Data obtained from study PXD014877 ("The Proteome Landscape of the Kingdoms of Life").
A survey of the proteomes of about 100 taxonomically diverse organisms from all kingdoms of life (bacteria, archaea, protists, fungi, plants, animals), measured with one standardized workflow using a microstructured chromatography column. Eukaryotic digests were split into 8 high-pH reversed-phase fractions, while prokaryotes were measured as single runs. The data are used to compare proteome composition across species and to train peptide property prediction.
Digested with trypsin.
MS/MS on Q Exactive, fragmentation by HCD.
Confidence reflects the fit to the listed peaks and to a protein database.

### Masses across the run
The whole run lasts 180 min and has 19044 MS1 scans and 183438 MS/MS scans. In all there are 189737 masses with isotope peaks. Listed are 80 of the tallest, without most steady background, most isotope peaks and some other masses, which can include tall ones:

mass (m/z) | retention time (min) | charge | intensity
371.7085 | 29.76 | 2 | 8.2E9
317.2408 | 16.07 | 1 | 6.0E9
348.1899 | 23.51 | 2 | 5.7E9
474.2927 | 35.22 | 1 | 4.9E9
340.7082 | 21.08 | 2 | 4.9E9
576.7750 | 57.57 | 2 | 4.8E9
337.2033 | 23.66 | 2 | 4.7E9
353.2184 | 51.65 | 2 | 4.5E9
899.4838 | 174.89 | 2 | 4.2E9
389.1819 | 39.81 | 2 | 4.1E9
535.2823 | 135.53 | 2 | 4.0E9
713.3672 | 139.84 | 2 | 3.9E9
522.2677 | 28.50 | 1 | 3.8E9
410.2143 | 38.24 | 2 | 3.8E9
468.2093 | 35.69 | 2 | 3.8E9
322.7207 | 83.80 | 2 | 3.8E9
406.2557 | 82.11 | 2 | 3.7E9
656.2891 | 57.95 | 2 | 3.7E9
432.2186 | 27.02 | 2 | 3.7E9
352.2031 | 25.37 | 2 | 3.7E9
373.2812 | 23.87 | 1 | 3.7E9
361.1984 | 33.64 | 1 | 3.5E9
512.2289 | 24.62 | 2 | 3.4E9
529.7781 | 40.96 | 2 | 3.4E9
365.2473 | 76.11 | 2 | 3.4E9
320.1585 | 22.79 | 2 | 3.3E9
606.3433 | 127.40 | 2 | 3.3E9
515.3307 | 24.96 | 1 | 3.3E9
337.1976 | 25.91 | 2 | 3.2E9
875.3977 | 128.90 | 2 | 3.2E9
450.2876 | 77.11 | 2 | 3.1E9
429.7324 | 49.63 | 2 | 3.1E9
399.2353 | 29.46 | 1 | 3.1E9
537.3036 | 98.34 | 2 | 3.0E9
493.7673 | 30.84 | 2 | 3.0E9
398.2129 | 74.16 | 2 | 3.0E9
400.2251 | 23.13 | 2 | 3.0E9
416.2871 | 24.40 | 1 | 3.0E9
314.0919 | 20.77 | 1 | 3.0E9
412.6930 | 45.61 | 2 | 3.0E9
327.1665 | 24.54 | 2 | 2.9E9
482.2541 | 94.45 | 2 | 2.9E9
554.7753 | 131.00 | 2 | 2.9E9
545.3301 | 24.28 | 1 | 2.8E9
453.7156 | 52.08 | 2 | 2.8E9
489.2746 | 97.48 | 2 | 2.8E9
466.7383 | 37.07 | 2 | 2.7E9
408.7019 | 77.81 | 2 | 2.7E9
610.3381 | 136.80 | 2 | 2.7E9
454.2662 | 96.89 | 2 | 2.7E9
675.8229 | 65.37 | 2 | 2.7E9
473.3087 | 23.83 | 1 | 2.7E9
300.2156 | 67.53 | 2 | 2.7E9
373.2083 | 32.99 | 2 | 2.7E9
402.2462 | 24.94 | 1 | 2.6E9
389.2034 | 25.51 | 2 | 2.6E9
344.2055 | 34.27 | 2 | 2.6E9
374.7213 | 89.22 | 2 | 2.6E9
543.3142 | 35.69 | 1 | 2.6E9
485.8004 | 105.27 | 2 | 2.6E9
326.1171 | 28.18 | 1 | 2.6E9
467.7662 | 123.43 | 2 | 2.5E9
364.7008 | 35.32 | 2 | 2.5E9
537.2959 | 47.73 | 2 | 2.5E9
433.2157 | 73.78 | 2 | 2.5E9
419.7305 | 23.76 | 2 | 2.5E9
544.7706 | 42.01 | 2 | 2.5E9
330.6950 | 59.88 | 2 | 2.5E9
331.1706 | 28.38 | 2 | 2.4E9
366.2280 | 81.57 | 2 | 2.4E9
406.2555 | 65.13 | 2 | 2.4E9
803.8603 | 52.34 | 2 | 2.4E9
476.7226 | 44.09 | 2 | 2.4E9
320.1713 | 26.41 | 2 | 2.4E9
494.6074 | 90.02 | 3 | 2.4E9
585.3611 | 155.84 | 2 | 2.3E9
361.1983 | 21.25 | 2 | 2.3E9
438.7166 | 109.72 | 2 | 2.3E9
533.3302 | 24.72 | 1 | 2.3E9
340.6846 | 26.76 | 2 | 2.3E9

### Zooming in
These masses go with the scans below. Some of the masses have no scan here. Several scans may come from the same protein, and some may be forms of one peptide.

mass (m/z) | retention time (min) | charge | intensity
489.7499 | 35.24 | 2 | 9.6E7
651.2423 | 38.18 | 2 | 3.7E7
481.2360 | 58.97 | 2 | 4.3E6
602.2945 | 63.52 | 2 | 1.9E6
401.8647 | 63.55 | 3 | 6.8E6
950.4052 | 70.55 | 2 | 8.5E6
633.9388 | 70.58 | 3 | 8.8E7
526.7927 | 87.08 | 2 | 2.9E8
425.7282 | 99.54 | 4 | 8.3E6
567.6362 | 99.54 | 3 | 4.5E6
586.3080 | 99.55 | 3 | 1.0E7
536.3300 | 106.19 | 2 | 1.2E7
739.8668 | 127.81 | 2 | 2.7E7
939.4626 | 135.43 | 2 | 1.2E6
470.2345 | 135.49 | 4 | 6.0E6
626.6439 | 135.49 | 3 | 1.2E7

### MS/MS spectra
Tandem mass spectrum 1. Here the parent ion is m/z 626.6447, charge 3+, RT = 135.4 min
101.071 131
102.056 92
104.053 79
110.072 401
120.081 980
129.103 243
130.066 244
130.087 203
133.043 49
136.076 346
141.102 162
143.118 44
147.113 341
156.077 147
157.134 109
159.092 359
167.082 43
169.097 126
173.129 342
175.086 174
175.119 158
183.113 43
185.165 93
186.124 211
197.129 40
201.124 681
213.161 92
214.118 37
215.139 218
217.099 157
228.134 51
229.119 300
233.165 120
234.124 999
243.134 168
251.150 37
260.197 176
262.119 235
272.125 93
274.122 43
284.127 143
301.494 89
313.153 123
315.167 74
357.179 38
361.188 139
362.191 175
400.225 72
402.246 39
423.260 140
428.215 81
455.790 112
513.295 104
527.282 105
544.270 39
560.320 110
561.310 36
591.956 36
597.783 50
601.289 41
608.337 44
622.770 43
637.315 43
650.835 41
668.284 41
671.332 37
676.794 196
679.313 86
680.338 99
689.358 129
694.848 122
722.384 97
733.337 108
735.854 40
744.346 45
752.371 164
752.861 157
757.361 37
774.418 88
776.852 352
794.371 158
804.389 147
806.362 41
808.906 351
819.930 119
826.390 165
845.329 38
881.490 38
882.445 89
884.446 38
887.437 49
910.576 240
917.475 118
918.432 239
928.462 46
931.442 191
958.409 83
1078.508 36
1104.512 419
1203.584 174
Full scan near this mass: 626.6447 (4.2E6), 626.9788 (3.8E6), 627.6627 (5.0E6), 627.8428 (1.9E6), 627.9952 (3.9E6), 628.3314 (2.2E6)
Peak labels: y1 = 147.113 | y2 = 260.197 | y3 = 423.260 | y4 = 560.320 | y5 = 689.358 | y6 = 804.389 | y7 = 918.432 | y8 = 1104.512 | y9 = 1203.584 | y10^2 = 694.848 | y11^2 = 752.371 | y12^2 = 808.906 | y13^2 = 882.445 | b2 = 262.119 | b6 = 774.418 | y1-H2O = 129.103 | y1-NH3 = 130.087 | a2 = 234.124 | internal LD-CO = 201.124 | internal LD = 229.119 | imm E = 102.056 | imm H = 110.072 | imm F = 120.081 | imm Y = 136.076 | imm W = 159.092
Candidates:
  NFLDK(cam)VWNDEHYIK - 90%
From: Transferrin receptor protein 1 (TFRC, Q90997)

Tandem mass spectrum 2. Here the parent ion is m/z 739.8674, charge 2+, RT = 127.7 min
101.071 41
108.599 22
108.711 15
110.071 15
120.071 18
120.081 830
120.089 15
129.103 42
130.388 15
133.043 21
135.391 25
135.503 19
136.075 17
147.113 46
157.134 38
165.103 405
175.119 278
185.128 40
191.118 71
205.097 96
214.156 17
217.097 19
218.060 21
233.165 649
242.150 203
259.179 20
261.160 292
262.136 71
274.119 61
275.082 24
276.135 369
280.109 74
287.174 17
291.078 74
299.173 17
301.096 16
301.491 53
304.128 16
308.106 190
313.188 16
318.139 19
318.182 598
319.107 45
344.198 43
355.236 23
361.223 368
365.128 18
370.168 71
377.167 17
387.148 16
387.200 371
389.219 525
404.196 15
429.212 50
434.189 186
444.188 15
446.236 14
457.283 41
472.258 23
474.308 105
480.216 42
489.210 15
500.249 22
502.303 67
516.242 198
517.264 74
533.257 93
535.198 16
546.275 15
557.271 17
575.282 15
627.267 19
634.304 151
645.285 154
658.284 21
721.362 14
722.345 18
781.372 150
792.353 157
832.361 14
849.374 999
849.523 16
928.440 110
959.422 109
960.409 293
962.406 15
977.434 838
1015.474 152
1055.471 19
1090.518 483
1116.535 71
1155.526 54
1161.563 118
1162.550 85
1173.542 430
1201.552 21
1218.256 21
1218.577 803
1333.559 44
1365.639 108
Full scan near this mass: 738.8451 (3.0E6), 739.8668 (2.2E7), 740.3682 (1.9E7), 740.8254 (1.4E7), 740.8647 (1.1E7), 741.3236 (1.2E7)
Peak labels: y1 = 175.119 | y3 = 387.200 | y4 = 516.242 | y5 = 645.285 | y6 = 792.353 | y7 = 849.374 | y8 = 977.434 | y9 = 1090.518 | y10 = 1161.563 | y11 = 1218.577 | y12 = 1365.639 | b2 = 261.160 | b3 = 318.182 | b4 = 389.219 | b5 = 502.303 | y8-H2O = 959.422 | y8-NH3 = 960.409 | y8-H2O^2 = 480.216 | y11-NH3 = 1201.552 | a2 = 233.165 | a4 = 361.223 | a5 = 474.308 | internal AI-CO = 157.134 | internal AI = 185.128 | internal FG = 205.097 | internal IQ-CO = 214.156 | internal IQ = 242.150 | internal FGA = 276.135 | internal IQG = 299.173 | internal AIQ = 313.188 | imm Q = 101.071 | imm F = 120.081
Candidates:
  IFGAIQGFEEPDR - 99%
From: Transferrin receptor protein 1 (TFRC, Q90997)

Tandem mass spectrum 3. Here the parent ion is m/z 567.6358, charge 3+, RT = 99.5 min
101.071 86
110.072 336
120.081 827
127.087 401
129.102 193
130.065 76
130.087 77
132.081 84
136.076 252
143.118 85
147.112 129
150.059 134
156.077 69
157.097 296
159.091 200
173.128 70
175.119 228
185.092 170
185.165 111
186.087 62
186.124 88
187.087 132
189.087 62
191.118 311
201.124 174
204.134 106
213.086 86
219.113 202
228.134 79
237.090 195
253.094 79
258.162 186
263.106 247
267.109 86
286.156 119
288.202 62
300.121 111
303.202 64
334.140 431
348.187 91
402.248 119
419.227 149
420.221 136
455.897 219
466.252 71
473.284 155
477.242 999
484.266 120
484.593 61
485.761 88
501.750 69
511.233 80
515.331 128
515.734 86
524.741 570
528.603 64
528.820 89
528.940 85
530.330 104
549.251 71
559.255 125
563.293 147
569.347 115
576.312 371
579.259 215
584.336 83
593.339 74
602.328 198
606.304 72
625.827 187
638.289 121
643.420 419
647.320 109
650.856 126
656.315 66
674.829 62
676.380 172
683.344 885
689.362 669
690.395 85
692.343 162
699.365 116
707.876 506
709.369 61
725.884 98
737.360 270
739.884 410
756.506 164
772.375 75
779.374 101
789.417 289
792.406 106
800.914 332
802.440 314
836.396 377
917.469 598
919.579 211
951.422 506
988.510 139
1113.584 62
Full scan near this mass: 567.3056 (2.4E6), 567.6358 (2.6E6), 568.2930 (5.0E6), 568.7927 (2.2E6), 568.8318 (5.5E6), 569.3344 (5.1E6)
Peak labels: y1 = 175.119 | y3 = 402.248 | y4 = 515.331 | y5 = 643.420 | y6 = 756.506 | y7 = 919.579 | y8^2 = 528.820 | y9^2 = 593.339 | y10^2 = 650.856 | y11^2 = 707.876 | y12^2 = 800.914 | b2 = 286.156 | y9-H2O^2 = 584.336 | y11-NH3^2 = 699.365 | y12-NH3^2 = 792.406 | a2 = 258.162 | imm Q = 101.071 | imm H = 110.072 | imm Y = 136.076 | imm W = 159.091
Candidates:
  VWNDEHYIKLQVR at M+1 - 99%
From: Transferrin receptor protein 1 (TFRC, Q90997)

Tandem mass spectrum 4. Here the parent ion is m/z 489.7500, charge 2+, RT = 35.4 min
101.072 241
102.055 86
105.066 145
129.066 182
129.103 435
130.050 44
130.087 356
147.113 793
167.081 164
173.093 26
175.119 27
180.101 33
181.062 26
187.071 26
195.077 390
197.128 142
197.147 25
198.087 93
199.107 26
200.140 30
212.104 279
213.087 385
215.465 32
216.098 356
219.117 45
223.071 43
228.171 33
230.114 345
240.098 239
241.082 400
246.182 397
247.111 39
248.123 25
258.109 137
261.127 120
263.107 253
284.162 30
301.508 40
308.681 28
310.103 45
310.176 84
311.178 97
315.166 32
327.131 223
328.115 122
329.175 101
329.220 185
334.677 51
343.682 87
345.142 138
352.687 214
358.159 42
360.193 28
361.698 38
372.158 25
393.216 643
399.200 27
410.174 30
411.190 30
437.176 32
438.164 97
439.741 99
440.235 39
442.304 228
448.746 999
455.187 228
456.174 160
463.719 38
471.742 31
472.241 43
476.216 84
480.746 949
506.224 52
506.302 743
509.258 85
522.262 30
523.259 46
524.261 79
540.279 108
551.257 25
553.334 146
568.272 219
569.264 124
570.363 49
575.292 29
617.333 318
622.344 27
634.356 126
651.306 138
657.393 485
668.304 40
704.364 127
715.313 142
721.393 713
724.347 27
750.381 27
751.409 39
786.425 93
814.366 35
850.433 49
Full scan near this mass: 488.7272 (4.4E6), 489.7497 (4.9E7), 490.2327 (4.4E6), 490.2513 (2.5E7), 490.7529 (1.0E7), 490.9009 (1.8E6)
Peak labels: y1 = 147.113 | y2 = 246.182 | y3 = 393.216 | y4 = 506.302 | y5 = 634.356 | y6 = 721.393 | y7 = 850.433 | b2 = 258.109 | b3 = 345.142 | y1-H2O = 129.103 | y1-NH3 = 130.087 | y2-H2O = 228.171 | y3-CH4SO = 329.220 | y4-CH4SO = 442.304 | y5-CH4SO = 570.363 | y5-NH3 = 617.333 | y6-CH4SO = 657.393 | y6-NH3 = 704.364 | y6-NH3^2 = 352.687 | b2-H2O = 240.098 | b2-NH3 = 241.082 | b3-H2O = 327.131 | b3-NH3 = 328.115 | b4-H2O = 455.187 | b4-NH3 = 456.174 | b5-H2O = 568.272 | b6-H2O = 715.313 | a1 = 101.072 | a2 = 230.114 | precursor-H2O^2 = 480.746 | internal SQ-H2O = 198.087 | internal SQ = 216.098 | internal M(ox)V-CO = 219.117 | internal M(ox)V = 247.111 | internal IM(ox) = 261.127 | internal IM(ox)V = 360.193 | internal SQIM(ox) = 476.216 | imm E = 102.055
Candidates:
  QESQIM(ox)VK - 99%
From: Transferrin receptor protein 1 (TFRC, Q90997)

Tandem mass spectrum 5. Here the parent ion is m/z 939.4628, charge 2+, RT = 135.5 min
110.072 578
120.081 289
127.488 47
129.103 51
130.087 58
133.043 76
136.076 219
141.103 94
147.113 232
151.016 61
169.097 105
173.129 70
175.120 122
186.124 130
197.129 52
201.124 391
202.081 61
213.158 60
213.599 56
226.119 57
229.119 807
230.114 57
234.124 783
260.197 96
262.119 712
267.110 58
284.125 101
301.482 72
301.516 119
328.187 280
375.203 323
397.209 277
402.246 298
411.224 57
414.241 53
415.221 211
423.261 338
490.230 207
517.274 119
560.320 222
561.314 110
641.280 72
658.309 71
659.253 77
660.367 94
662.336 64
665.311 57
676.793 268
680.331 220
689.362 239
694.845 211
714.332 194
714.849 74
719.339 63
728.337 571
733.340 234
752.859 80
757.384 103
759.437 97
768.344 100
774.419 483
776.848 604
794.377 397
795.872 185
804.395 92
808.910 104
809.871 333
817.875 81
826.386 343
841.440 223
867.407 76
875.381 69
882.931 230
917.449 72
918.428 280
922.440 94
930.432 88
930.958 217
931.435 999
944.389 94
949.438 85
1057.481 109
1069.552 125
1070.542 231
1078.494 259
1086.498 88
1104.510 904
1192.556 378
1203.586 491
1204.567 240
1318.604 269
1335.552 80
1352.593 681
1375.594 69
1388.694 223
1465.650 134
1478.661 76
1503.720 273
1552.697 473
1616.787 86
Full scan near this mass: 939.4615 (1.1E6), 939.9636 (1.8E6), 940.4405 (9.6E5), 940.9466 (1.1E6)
The same neutral mass as scan 1, at another charge and at about the same time. The peaks in common include that scan's y4, y5, y6, y7, y8, y9, y10^2 and y12^2.
Peak labels: y1 = 147.113 | y2 = 260.197 | y3 = 423.261 | y4 = 560.320 | y5 = 689.362 | y6 = 804.395 | y7 = 918.428 | y8 = 1104.510 | y9 = 1203.586 | y10 = 1388.694 | y10^2 = 694.845 | y11 = 1503.720 | y12^2 = 808.910 | b2 = 262.119 | b3 = 375.203 | b4 = 490.230 | b6 = 774.419 | b10 = 1318.604 | b11^2 = 728.337 | b12^2 = 809.871 | y1-H2O = 129.103 | y1-NH3 = 130.087 | y8-H2O = 1086.498 | b6-NH3 = 757.384 | b11-H2O^2 = 719.339 | a2 = 234.124 | precursor-NH3^2 = 930.958 | internal LD-CO = 201.124 | internal LD = 229.119 | internal EH = 267.110 | imm H = 110.072 | imm F = 120.081 | imm Y = 136.076
Candidates:
  NFLDK(cam)VWNDEHYIK - 90%
From: Transferrin receptor protein 1 (TFRC, Q90997)

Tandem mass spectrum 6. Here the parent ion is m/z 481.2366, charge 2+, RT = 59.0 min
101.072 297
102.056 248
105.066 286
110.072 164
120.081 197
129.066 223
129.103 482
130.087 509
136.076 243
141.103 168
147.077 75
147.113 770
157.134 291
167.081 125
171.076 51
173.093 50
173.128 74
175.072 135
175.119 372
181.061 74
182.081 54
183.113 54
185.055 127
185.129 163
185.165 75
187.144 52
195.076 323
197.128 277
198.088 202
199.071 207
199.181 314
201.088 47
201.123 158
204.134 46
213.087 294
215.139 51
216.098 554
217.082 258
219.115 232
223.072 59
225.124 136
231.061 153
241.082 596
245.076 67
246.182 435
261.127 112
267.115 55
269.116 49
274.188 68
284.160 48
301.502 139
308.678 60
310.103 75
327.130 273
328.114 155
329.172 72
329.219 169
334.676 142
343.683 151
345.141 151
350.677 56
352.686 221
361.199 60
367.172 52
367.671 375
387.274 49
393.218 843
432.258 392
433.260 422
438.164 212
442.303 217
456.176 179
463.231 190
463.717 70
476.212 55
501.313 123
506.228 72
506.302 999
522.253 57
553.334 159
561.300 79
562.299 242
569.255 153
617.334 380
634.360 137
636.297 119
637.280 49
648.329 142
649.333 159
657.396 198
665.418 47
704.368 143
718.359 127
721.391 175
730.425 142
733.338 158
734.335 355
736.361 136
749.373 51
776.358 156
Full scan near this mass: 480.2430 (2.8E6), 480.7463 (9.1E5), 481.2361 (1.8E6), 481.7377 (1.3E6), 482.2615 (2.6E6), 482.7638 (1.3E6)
Compared with scan 4, this peptide measures about 17.03 Da lighter. Shared peaks include scan 4's y1, y2, y3, y4, y5 and y6. Shifted by that mass: that scan's b2 to 241.082, b3 to 328.114.
Peak labels: y1 = 147.113 | y2 = 246.182 | y3 = 393.218 | y4 = 506.302 | y5 = 634.360 | y6 = 721.391 | y6^2 = 361.199 | b2 = 241.082 | b3 = 328.114 | b4 = 456.176 | b5 = 569.255 | y1-H2O = 129.103 | y1-NH3 = 130.087 | y3-CH4SO = 329.219 | y4-CH4SO = 442.303 | y5-NH3 = 617.334 | y6-CH4SO = 657.396 | y6-NH3 = 704.368 | y6-NH3^2 = 352.686 | b2-H2O = 223.072 | b3-H2O = 310.103 | b4-H2O = 438.164 | a2 = 213.087 | internal ESQ-H2O = 327.130 | internal ESQ = 345.141 | imm Q = 101.072 | imm E = 102.056
Candidates:
  (pyro)-QESQIM(ox)VK - 99%
From: Transferrin receptor protein 1 (TFRC, Q90997)

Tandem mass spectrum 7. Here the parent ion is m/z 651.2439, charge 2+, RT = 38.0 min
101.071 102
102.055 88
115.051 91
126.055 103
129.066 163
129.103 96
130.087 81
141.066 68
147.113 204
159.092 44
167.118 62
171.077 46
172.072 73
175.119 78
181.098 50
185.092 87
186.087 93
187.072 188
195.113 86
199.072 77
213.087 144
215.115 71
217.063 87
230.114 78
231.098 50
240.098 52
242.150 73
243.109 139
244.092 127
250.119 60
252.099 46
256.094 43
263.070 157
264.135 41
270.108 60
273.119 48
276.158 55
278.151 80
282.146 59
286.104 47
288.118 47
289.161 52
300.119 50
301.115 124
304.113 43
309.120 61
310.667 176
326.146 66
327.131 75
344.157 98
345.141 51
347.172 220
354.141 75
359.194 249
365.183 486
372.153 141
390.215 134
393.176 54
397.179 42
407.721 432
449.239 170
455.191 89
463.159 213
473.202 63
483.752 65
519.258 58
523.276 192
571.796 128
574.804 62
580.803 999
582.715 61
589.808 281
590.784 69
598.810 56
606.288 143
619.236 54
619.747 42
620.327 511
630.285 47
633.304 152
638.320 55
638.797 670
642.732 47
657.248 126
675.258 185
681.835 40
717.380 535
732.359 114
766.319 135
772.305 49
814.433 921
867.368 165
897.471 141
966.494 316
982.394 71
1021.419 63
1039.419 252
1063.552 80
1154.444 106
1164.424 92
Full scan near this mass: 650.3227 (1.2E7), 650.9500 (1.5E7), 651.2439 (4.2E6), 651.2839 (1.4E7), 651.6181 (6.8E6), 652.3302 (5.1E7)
Peak labels: y1 = 147.113 | y3 = 390.215 | y4 = 519.258 | y5 = 606.288 | y6 = 766.319 | y7 = 867.368 | y8 = 982.394 | y9 = 1039.419 | y10 = 1154.444 | b2 = 263.070 | y1-H2O = 129.103 | y1-NH3 = 130.087 | b2-CH4SO = 199.072 | b3-CH4SO = 256.094 | precursor-NH3^2 = 642.732 | imm E = 102.055 | imm W = 159.092
Candidates:
  M(ox)DGDTC(cam)SEGWK - 90%
From: Transferrin receptor protein 1 (TFRC, Q90997)

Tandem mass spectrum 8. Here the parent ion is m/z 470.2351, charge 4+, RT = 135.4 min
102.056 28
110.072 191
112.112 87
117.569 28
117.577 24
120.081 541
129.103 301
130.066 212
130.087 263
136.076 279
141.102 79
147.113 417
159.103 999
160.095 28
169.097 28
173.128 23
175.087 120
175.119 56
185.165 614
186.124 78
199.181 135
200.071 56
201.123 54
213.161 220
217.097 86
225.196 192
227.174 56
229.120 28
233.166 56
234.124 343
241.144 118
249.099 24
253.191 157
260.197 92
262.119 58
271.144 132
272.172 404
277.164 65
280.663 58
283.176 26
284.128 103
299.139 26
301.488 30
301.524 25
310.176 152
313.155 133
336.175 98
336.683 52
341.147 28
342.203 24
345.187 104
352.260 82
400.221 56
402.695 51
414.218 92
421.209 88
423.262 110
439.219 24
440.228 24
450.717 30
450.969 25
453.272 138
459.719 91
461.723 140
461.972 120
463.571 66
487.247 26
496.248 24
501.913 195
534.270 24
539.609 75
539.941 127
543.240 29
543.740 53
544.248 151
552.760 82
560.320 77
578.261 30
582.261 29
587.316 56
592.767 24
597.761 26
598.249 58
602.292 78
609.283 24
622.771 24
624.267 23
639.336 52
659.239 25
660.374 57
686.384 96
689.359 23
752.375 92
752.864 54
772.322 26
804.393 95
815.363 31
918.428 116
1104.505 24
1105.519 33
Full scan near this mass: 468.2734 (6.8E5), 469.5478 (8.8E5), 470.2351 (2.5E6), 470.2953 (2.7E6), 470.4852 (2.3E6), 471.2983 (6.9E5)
Same neutral mass as scan 5, at another charge and at about the same time. Recurring here: that scan's y1, y2, y3, y4, y5, y6, y7 and y8.
Peak labels: y1 = 147.113 | y2 = 260.197 | y3 = 423.262 | y4 = 560.320 | y4^2 = 280.663 | y5 = 689.359 | y5^2 = 345.187 | y6 = 804.393 | y6^2 = 402.695 | y7 = 918.428 | y7^2 = 459.719 | y8 = 1104.505 | y8^2 = 552.760 | y9^2 = 602.292 | y10^3 = 463.571 | y11^2 = 752.375 | y11^3 = 501.913 | y12^3 = 539.609 | b2 = 262.119 | y1-H2O = 129.103 | y1-NH3 = 130.087 | y5-H2O^2 = 336.175 | y7-H2O^2 = 450.717 | y8-NH3^2 = 544.248 | a2 = 234.124 | internal DK(cam)V = 400.221 | imm E = 102.056 | imm H = 110.072 | imm F = 120.081 | imm Y = 136.076 | y12^3 13C = 539.941
Candidates:
  NFLDK(cam)VWNDEHYIK - 85%
From: Transferrin receptor protein 1 (TFRC, Q90997)

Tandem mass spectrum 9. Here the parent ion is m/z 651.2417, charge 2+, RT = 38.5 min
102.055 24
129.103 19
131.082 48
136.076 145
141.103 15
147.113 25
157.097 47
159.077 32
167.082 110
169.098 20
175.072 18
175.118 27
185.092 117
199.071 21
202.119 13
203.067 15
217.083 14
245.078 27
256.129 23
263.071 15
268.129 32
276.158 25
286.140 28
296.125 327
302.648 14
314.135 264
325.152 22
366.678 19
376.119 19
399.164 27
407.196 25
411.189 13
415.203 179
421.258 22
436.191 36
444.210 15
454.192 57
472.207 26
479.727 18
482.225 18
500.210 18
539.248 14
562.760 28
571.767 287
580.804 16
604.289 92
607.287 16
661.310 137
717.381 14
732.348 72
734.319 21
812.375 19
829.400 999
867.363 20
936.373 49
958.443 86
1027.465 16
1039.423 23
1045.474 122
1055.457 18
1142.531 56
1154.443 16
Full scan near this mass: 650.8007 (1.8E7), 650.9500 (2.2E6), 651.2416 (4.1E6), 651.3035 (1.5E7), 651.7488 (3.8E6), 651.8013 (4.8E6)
The same precursor as scan 7. Shared peaks include that scan's b2, y1, y7, y9 and y10.
Peak labels: y1 = 147.113 | y7 = 867.363 | y9 = 1039.423 | y10 = 1154.443 | b2 = 263.071 | y1-H2O = 129.103 | b2-CH4SO = 199.071 | imm E = 102.055
Candidates:
  M(ox)DGDTC(cam)SEGWK - 90%
From: Transferrin receptor protein 1 (TFRC, Q90997)

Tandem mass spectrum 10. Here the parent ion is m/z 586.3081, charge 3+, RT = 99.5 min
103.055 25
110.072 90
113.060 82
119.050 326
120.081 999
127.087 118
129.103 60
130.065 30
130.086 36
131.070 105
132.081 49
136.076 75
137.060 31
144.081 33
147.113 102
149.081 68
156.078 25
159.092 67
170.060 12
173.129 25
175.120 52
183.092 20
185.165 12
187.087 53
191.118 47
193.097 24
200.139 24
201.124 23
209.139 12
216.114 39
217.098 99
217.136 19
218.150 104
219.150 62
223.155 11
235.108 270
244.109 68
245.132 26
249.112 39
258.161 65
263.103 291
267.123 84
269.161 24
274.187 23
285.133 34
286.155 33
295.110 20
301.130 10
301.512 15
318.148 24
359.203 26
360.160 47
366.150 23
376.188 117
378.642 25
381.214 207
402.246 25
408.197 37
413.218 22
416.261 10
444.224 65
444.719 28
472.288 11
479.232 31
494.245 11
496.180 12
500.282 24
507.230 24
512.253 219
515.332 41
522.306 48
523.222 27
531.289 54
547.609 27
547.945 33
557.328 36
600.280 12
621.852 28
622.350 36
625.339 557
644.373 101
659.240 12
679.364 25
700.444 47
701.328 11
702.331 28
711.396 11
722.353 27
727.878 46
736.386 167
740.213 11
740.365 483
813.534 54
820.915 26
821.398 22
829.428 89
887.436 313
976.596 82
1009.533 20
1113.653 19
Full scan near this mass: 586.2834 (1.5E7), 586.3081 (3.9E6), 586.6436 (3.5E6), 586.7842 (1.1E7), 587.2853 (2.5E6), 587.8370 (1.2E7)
Peak labels: y1 = 175.120 | y2 = 274.187 | y3 = 402.246 | y4 = 515.332 | y5 = 700.444 | y6 = 813.534 | y7 = 976.596 | y8 = 1113.653 | y8^2 = 557.328 | y9^2 = 621.852 | y10^2 = 679.364 | y11^2 = 736.386 | y12^2 = 829.428 | b2 = 286.155 | y11-NH3^2 = 727.878 | y12-NH3^2 = 820.915 | a2 = 258.161 | imm H = 110.072 | imm Y = 136.076 | imm W = 159.092 | y9^2 13C = 622.350
Candidates:
  VWNDEHYIK(cam)LQVR - 40%
From: Transferrin receptor protein 1 (TFRC, Q90997), if the peptide is right

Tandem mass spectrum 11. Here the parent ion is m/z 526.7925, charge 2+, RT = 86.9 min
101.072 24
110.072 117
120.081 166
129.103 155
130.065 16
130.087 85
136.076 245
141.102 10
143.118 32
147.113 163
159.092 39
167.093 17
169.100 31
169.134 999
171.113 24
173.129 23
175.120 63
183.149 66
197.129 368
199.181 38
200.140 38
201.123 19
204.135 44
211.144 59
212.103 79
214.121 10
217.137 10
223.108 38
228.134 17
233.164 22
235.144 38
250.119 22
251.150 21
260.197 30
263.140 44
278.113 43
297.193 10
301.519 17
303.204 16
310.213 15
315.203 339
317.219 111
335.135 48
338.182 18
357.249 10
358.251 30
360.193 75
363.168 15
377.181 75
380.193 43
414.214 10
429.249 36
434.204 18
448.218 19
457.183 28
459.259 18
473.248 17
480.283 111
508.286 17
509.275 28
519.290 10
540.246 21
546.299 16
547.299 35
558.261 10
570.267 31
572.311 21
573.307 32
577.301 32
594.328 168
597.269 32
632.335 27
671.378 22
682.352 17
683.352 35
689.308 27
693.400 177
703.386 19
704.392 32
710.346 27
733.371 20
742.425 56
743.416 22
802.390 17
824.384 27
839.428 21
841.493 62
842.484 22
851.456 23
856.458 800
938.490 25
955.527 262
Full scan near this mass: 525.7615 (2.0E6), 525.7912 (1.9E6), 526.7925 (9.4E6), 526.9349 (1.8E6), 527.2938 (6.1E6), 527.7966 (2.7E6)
Peak labels: y1 = 147.113 | y2 = 260.197 | y3 = 317.219 | y4 = 480.283 | y5 = 594.328 | y6 = 693.400 | y7 = 856.458 | y8 = 955.527 | b2 = 197.129 | b3 = 360.193 | b4 = 459.259 | b5 = 573.307 | y1-H2O = 129.103 | y1-NH3 = 130.087 | y5-NH3 = 577.301 | y7-NH3 = 839.428 | a2 = 169.134 | internal GL-CO = 143.118 | internal GL = 171.113 | internal VN = 214.121 | internal VY-CO = 235.144 | internal NY-CO = 250.119 | internal VY = 263.140 | internal NY = 278.113 | internal NYG = 335.135 | internal YVN = 377.181 | internal VNYG = 434.204 | internal NYGL = 448.218 | internal YVNY = 540.246 | imm Y = 136.076
Candidates:
  PVYVNYGLK - 99%
From: Transferrin receptor protein 1 (TFRC, Q90997)

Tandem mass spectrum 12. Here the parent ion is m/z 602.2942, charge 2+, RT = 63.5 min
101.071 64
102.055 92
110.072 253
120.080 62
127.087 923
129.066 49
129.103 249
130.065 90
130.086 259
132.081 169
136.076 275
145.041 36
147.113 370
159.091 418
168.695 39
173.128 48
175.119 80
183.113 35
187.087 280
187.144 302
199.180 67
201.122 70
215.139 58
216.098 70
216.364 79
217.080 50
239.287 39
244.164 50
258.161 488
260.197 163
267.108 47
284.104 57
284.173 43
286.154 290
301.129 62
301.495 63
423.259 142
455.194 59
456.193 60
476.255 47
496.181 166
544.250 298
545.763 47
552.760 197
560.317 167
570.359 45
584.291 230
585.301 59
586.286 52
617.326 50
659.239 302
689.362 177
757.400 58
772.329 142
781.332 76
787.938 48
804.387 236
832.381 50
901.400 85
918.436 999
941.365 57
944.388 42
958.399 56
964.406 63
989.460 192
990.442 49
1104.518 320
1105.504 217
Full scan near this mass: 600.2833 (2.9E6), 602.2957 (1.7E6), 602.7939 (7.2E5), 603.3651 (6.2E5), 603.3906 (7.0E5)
Against scan 5, the neutral mass is about 674.34 Da lighter. The peaks in common include scan 5's y1, y2, y3, y4, y5, y6, y7 and y8.
Peak labels: y1 = 147.113 | y2 = 260.197 | y3 = 423.259 | y4 = 560.317 | y5 = 689.362 | y6 = 804.387 | y7 = 918.436 | y8 = 1104.518 | y8^2 = 552.760 | b2 = 286.154 | b6 = 781.332 | b7 = 944.388 | y1-H2O = 129.103 | y1-NH3 = 130.086 | y7-NH3 = 901.400 | y8-NH3^2 = 544.250 | a2 = 258.161 | internal EH = 267.108 | internal WN = 301.129 | internal NDEH = 496.181 | imm E = 102.055 | imm H = 110.072 | imm Y = 136.076 | imm W = 159.091
Candidates:
  VWNDEHYIK - 99%
From: Transferrin receptor protein 1 (TFRC, Q90997)

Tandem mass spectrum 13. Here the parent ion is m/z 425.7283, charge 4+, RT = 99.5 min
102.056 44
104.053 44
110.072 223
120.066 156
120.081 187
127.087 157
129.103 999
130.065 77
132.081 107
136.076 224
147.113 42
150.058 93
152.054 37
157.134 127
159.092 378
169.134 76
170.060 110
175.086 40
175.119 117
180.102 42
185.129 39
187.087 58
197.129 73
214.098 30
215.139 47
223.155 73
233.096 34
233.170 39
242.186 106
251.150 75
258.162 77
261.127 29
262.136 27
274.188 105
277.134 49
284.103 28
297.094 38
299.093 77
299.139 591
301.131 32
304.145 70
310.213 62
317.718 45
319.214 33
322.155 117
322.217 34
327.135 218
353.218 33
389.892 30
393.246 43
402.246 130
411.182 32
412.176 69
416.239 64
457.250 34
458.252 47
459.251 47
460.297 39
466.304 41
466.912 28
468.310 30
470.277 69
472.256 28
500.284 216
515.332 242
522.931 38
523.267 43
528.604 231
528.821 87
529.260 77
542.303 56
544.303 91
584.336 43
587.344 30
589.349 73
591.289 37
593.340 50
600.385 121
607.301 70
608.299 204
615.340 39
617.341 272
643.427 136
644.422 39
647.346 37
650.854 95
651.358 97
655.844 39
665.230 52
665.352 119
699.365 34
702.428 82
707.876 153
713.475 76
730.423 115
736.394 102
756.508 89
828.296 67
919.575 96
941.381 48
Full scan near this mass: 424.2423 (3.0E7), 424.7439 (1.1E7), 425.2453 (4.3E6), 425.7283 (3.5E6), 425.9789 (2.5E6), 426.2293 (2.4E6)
Relative to scan 12, this peptide measures about 496.31 Da heavier. Shifted by that mass: scan 12's y1 to 643.427 (y5 here), y2 to 756.508 (y6 here), y3 to 919.575 (y7 here).
Peak labels: y1 = 175.119 | y2 = 274.188 | y3 = 402.246 | y4 = 515.332 | y5 = 643.427 | y5^2 = 322.217 | y6 = 756.508 | y7 = 919.575 | y8^2 = 528.821 | y9^2 = 593.340 | y10^2 = 650.854 | y11^2 = 707.876 | y11^3 = 472.256 | y9-H2O^2 = 584.336 | y11-NH3^2 = 699.365 | a2 = 258.162 | imm E = 102.056 | imm H = 110.072 | imm Y = 136.076 | imm W = 159.092 | y10^2 13C = 651.358
Candidates:
  VWNDEHYIKLQVR - 99%
From: Transferrin receptor protein 1 (TFRC, Q90997)

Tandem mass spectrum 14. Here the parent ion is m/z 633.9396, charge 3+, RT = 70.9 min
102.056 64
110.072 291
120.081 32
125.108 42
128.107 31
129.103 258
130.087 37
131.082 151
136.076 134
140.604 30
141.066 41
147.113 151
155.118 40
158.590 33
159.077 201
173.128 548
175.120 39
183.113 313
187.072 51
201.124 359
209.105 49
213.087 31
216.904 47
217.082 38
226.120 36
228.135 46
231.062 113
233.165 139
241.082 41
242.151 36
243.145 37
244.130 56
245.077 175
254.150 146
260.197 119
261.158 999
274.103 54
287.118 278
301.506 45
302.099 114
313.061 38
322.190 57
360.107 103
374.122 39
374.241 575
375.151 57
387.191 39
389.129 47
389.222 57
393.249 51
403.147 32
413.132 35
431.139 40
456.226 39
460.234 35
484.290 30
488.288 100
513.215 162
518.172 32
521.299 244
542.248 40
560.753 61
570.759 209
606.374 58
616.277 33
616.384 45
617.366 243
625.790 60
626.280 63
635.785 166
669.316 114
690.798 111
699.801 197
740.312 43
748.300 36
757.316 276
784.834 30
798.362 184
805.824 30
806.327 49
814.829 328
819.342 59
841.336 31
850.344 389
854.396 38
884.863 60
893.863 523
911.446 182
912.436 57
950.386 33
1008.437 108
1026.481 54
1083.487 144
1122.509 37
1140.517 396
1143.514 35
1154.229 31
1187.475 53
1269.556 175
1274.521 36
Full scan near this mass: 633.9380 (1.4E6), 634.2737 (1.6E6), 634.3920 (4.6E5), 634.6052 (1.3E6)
Peak labels: y2 = 287.118 | y4 = 513.215 | y5 = 669.316 | y6 = 798.362 | y7 = 911.446 | y7^2 = 456.226 | y8 = 1026.481 | y9 = 1083.487 | y9^2 = 542.248 | y10 = 1140.517 | y10^2 = 570.759 | y11 = 1269.556 | y12^2 = 699.801 | y13^2 = 757.316 | y14^2 = 814.829 | y15^2 = 850.344 | y16^2 = 893.863 | b2 = 201.124 | b4 = 387.191 | y10-H2O = 1122.509 | y11-H2O^2 = 626.280 | y12-H2O^2 = 690.798 | y13-H2O^2 = 748.300 | y14-H2O^2 = 805.824 | y14-NH3^2 = 806.327 | y15-H2O^2 = 841.336 | y16-H2O^2 = 884.863 | b2-H2O = 183.113 | b3-H2O = 254.150 | a2 = 173.128 | internal SA-CO = 131.082 | internal SA-H2O = 141.066 | internal SA = 159.077 | internal AD = 187.072 | internal DE-CO = 217.082 | internal DD = 231.062 | internal DE = 245.077 | internal SAD = 274.103 | internal ADD = 302.099 | internal DDE = 360.107 | internal DEE = 374.122 | internal SADD = 389.129 | internal ADDE = 431.139 | imm E = 102.056 | imm H = 110.072
Candidates:
  LSADDEEGGDIERPEHM - 99%
From: Transferrin receptor protein 1 (TFRC, Q90997)

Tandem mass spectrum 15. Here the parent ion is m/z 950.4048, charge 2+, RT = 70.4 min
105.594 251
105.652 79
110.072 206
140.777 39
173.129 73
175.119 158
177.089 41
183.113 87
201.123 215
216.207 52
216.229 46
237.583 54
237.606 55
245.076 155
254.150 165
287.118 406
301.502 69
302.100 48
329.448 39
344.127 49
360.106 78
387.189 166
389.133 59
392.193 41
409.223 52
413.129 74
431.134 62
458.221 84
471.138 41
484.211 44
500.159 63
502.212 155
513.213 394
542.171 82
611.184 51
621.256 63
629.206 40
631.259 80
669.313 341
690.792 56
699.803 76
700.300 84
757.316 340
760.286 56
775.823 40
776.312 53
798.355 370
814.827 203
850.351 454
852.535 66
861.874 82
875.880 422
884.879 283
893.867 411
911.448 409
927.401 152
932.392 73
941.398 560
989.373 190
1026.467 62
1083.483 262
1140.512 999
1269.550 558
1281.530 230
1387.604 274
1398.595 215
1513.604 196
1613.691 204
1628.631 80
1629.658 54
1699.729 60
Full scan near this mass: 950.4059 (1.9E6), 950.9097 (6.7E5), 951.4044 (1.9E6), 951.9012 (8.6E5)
Same neutral mass as scan 14, in a different charge state and at about the same time. The peaks in common include scan 14's y9, y10, y11, y12^2, y13^2, y14^2, y15^2 and y16^2.
Peak labels: y2 = 287.118 | y4 = 513.213 | y5 = 669.313 | y6 = 798.355 | y7 = 911.448 | y8 = 1026.467 | y9 = 1083.483 | y10 = 1140.512 | y11 = 1269.550 | y12 = 1398.595 | y12^2 = 699.803 | y13 = 1513.604 | y13^2 = 757.316 | y14 = 1628.631 | y14^2 = 814.827 | y15^2 = 850.351 | y16^2 = 893.867 | b2 = 201.123 | b4 = 387.189 | b5 = 502.212 | b6 = 631.259 | b10 = 989.373 | b13 = 1387.604 | b15 = 1613.691 | b16^2 = 875.880 | y12-H2O^2 = 690.792 | b2-H2O = 183.113 | b3-H2O = 254.150 | b5-H2O = 484.211 | a2 = 173.129 | precursor-H2O^2 = 941.398 | internal DE = 245.076 | internal ADD = 302.100 | internal DDE = 360.106 | internal SADD = 389.133 | imm H = 110.072 | y12^2 13C = 700.300
Candidates:
  LSADDEEGGDIERPEHM - 99%
From: Transferrin receptor protein 1 (TFRC, Q90997)

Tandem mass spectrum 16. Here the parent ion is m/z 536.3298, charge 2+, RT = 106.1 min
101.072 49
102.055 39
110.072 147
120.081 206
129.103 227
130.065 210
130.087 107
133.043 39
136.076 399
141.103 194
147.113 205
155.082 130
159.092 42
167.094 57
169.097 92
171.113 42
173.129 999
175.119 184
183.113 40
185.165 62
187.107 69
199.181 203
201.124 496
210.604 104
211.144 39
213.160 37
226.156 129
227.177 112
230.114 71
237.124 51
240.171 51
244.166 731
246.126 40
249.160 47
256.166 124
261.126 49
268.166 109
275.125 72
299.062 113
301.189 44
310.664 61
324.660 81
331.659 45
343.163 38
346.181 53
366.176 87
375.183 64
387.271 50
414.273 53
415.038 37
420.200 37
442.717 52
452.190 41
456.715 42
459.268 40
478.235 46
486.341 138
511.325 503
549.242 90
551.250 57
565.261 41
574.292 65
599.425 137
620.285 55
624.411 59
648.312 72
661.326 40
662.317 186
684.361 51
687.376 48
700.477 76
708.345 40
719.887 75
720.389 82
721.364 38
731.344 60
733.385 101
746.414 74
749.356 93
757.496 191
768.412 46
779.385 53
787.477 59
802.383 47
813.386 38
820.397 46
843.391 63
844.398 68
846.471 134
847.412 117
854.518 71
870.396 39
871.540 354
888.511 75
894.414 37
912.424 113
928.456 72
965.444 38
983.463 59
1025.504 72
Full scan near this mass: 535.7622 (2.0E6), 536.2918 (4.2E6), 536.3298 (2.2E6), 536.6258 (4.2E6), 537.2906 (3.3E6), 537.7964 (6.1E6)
Peak labels: y1 = 175.119 | y3 = 387.271 | y4 = 486.341 | y5 = 599.425 | y6 = 700.477 | y7 = 757.496 | y8 = 871.540 | b2 = 201.124 | y8-NH3 = 854.518 | b2-H2O = 183.113 | a2 = 173.129
Candidates:
  SLNGTIVIVR - 99%
From: Transferrin receptor protein 1 (TFRC, Q90997)

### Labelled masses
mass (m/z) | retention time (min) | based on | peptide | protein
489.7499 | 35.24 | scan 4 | QESQIM(ox)VK | TFRC
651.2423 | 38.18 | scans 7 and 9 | M(ox)DGDTC(cam)SEGWK | TFRC
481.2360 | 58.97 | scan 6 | (pyro)-QESQIM(ox)VK | TFRC
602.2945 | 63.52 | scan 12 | VWNDEHYIK | TFRC
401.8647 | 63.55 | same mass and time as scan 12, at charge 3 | VWNDEHYIK | TFRC
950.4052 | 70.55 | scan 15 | LSADDEEGGDIERPEHM | TFRC
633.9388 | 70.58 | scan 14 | LSADDEEGGDIERPEHM | TFRC
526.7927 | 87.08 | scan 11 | PVYVNYGLK | TFRC
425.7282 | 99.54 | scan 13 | VWNDEHYIKLQVR | TFRC
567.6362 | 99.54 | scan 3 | VWNDEHYIKLQVR at M+1 | TFRC
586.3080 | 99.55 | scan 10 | VWNDEHYIK(cam)LQVR (only a guess) | TFRC, if the peptide is right
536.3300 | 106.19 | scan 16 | SLNGTIVIVR | TFRC
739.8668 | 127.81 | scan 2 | IFGAIQGFEEPDR | TFRC
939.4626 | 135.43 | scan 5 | NFLDK(cam)VWNDEHYIK | TFRC
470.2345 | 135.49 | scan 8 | NFLDK(cam)VWNDEHYIK | TFRC
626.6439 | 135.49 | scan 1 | NFLDK(cam)VWNDEHYIK | TFRC

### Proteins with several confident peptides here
- Scans 1, 2, 3, 4, 5, 6, 7, 8, 9, 11, 12, 13, 14, 15 and 16: 9 peptides of Transferrin receptor protein 1 (TFRC, Q90997). These scans cover residues 39-55, 185-202, 239-247, 259-268, 358-368, 380-387 and 402-414 of its 776 residues. Scan 10 may belong here too.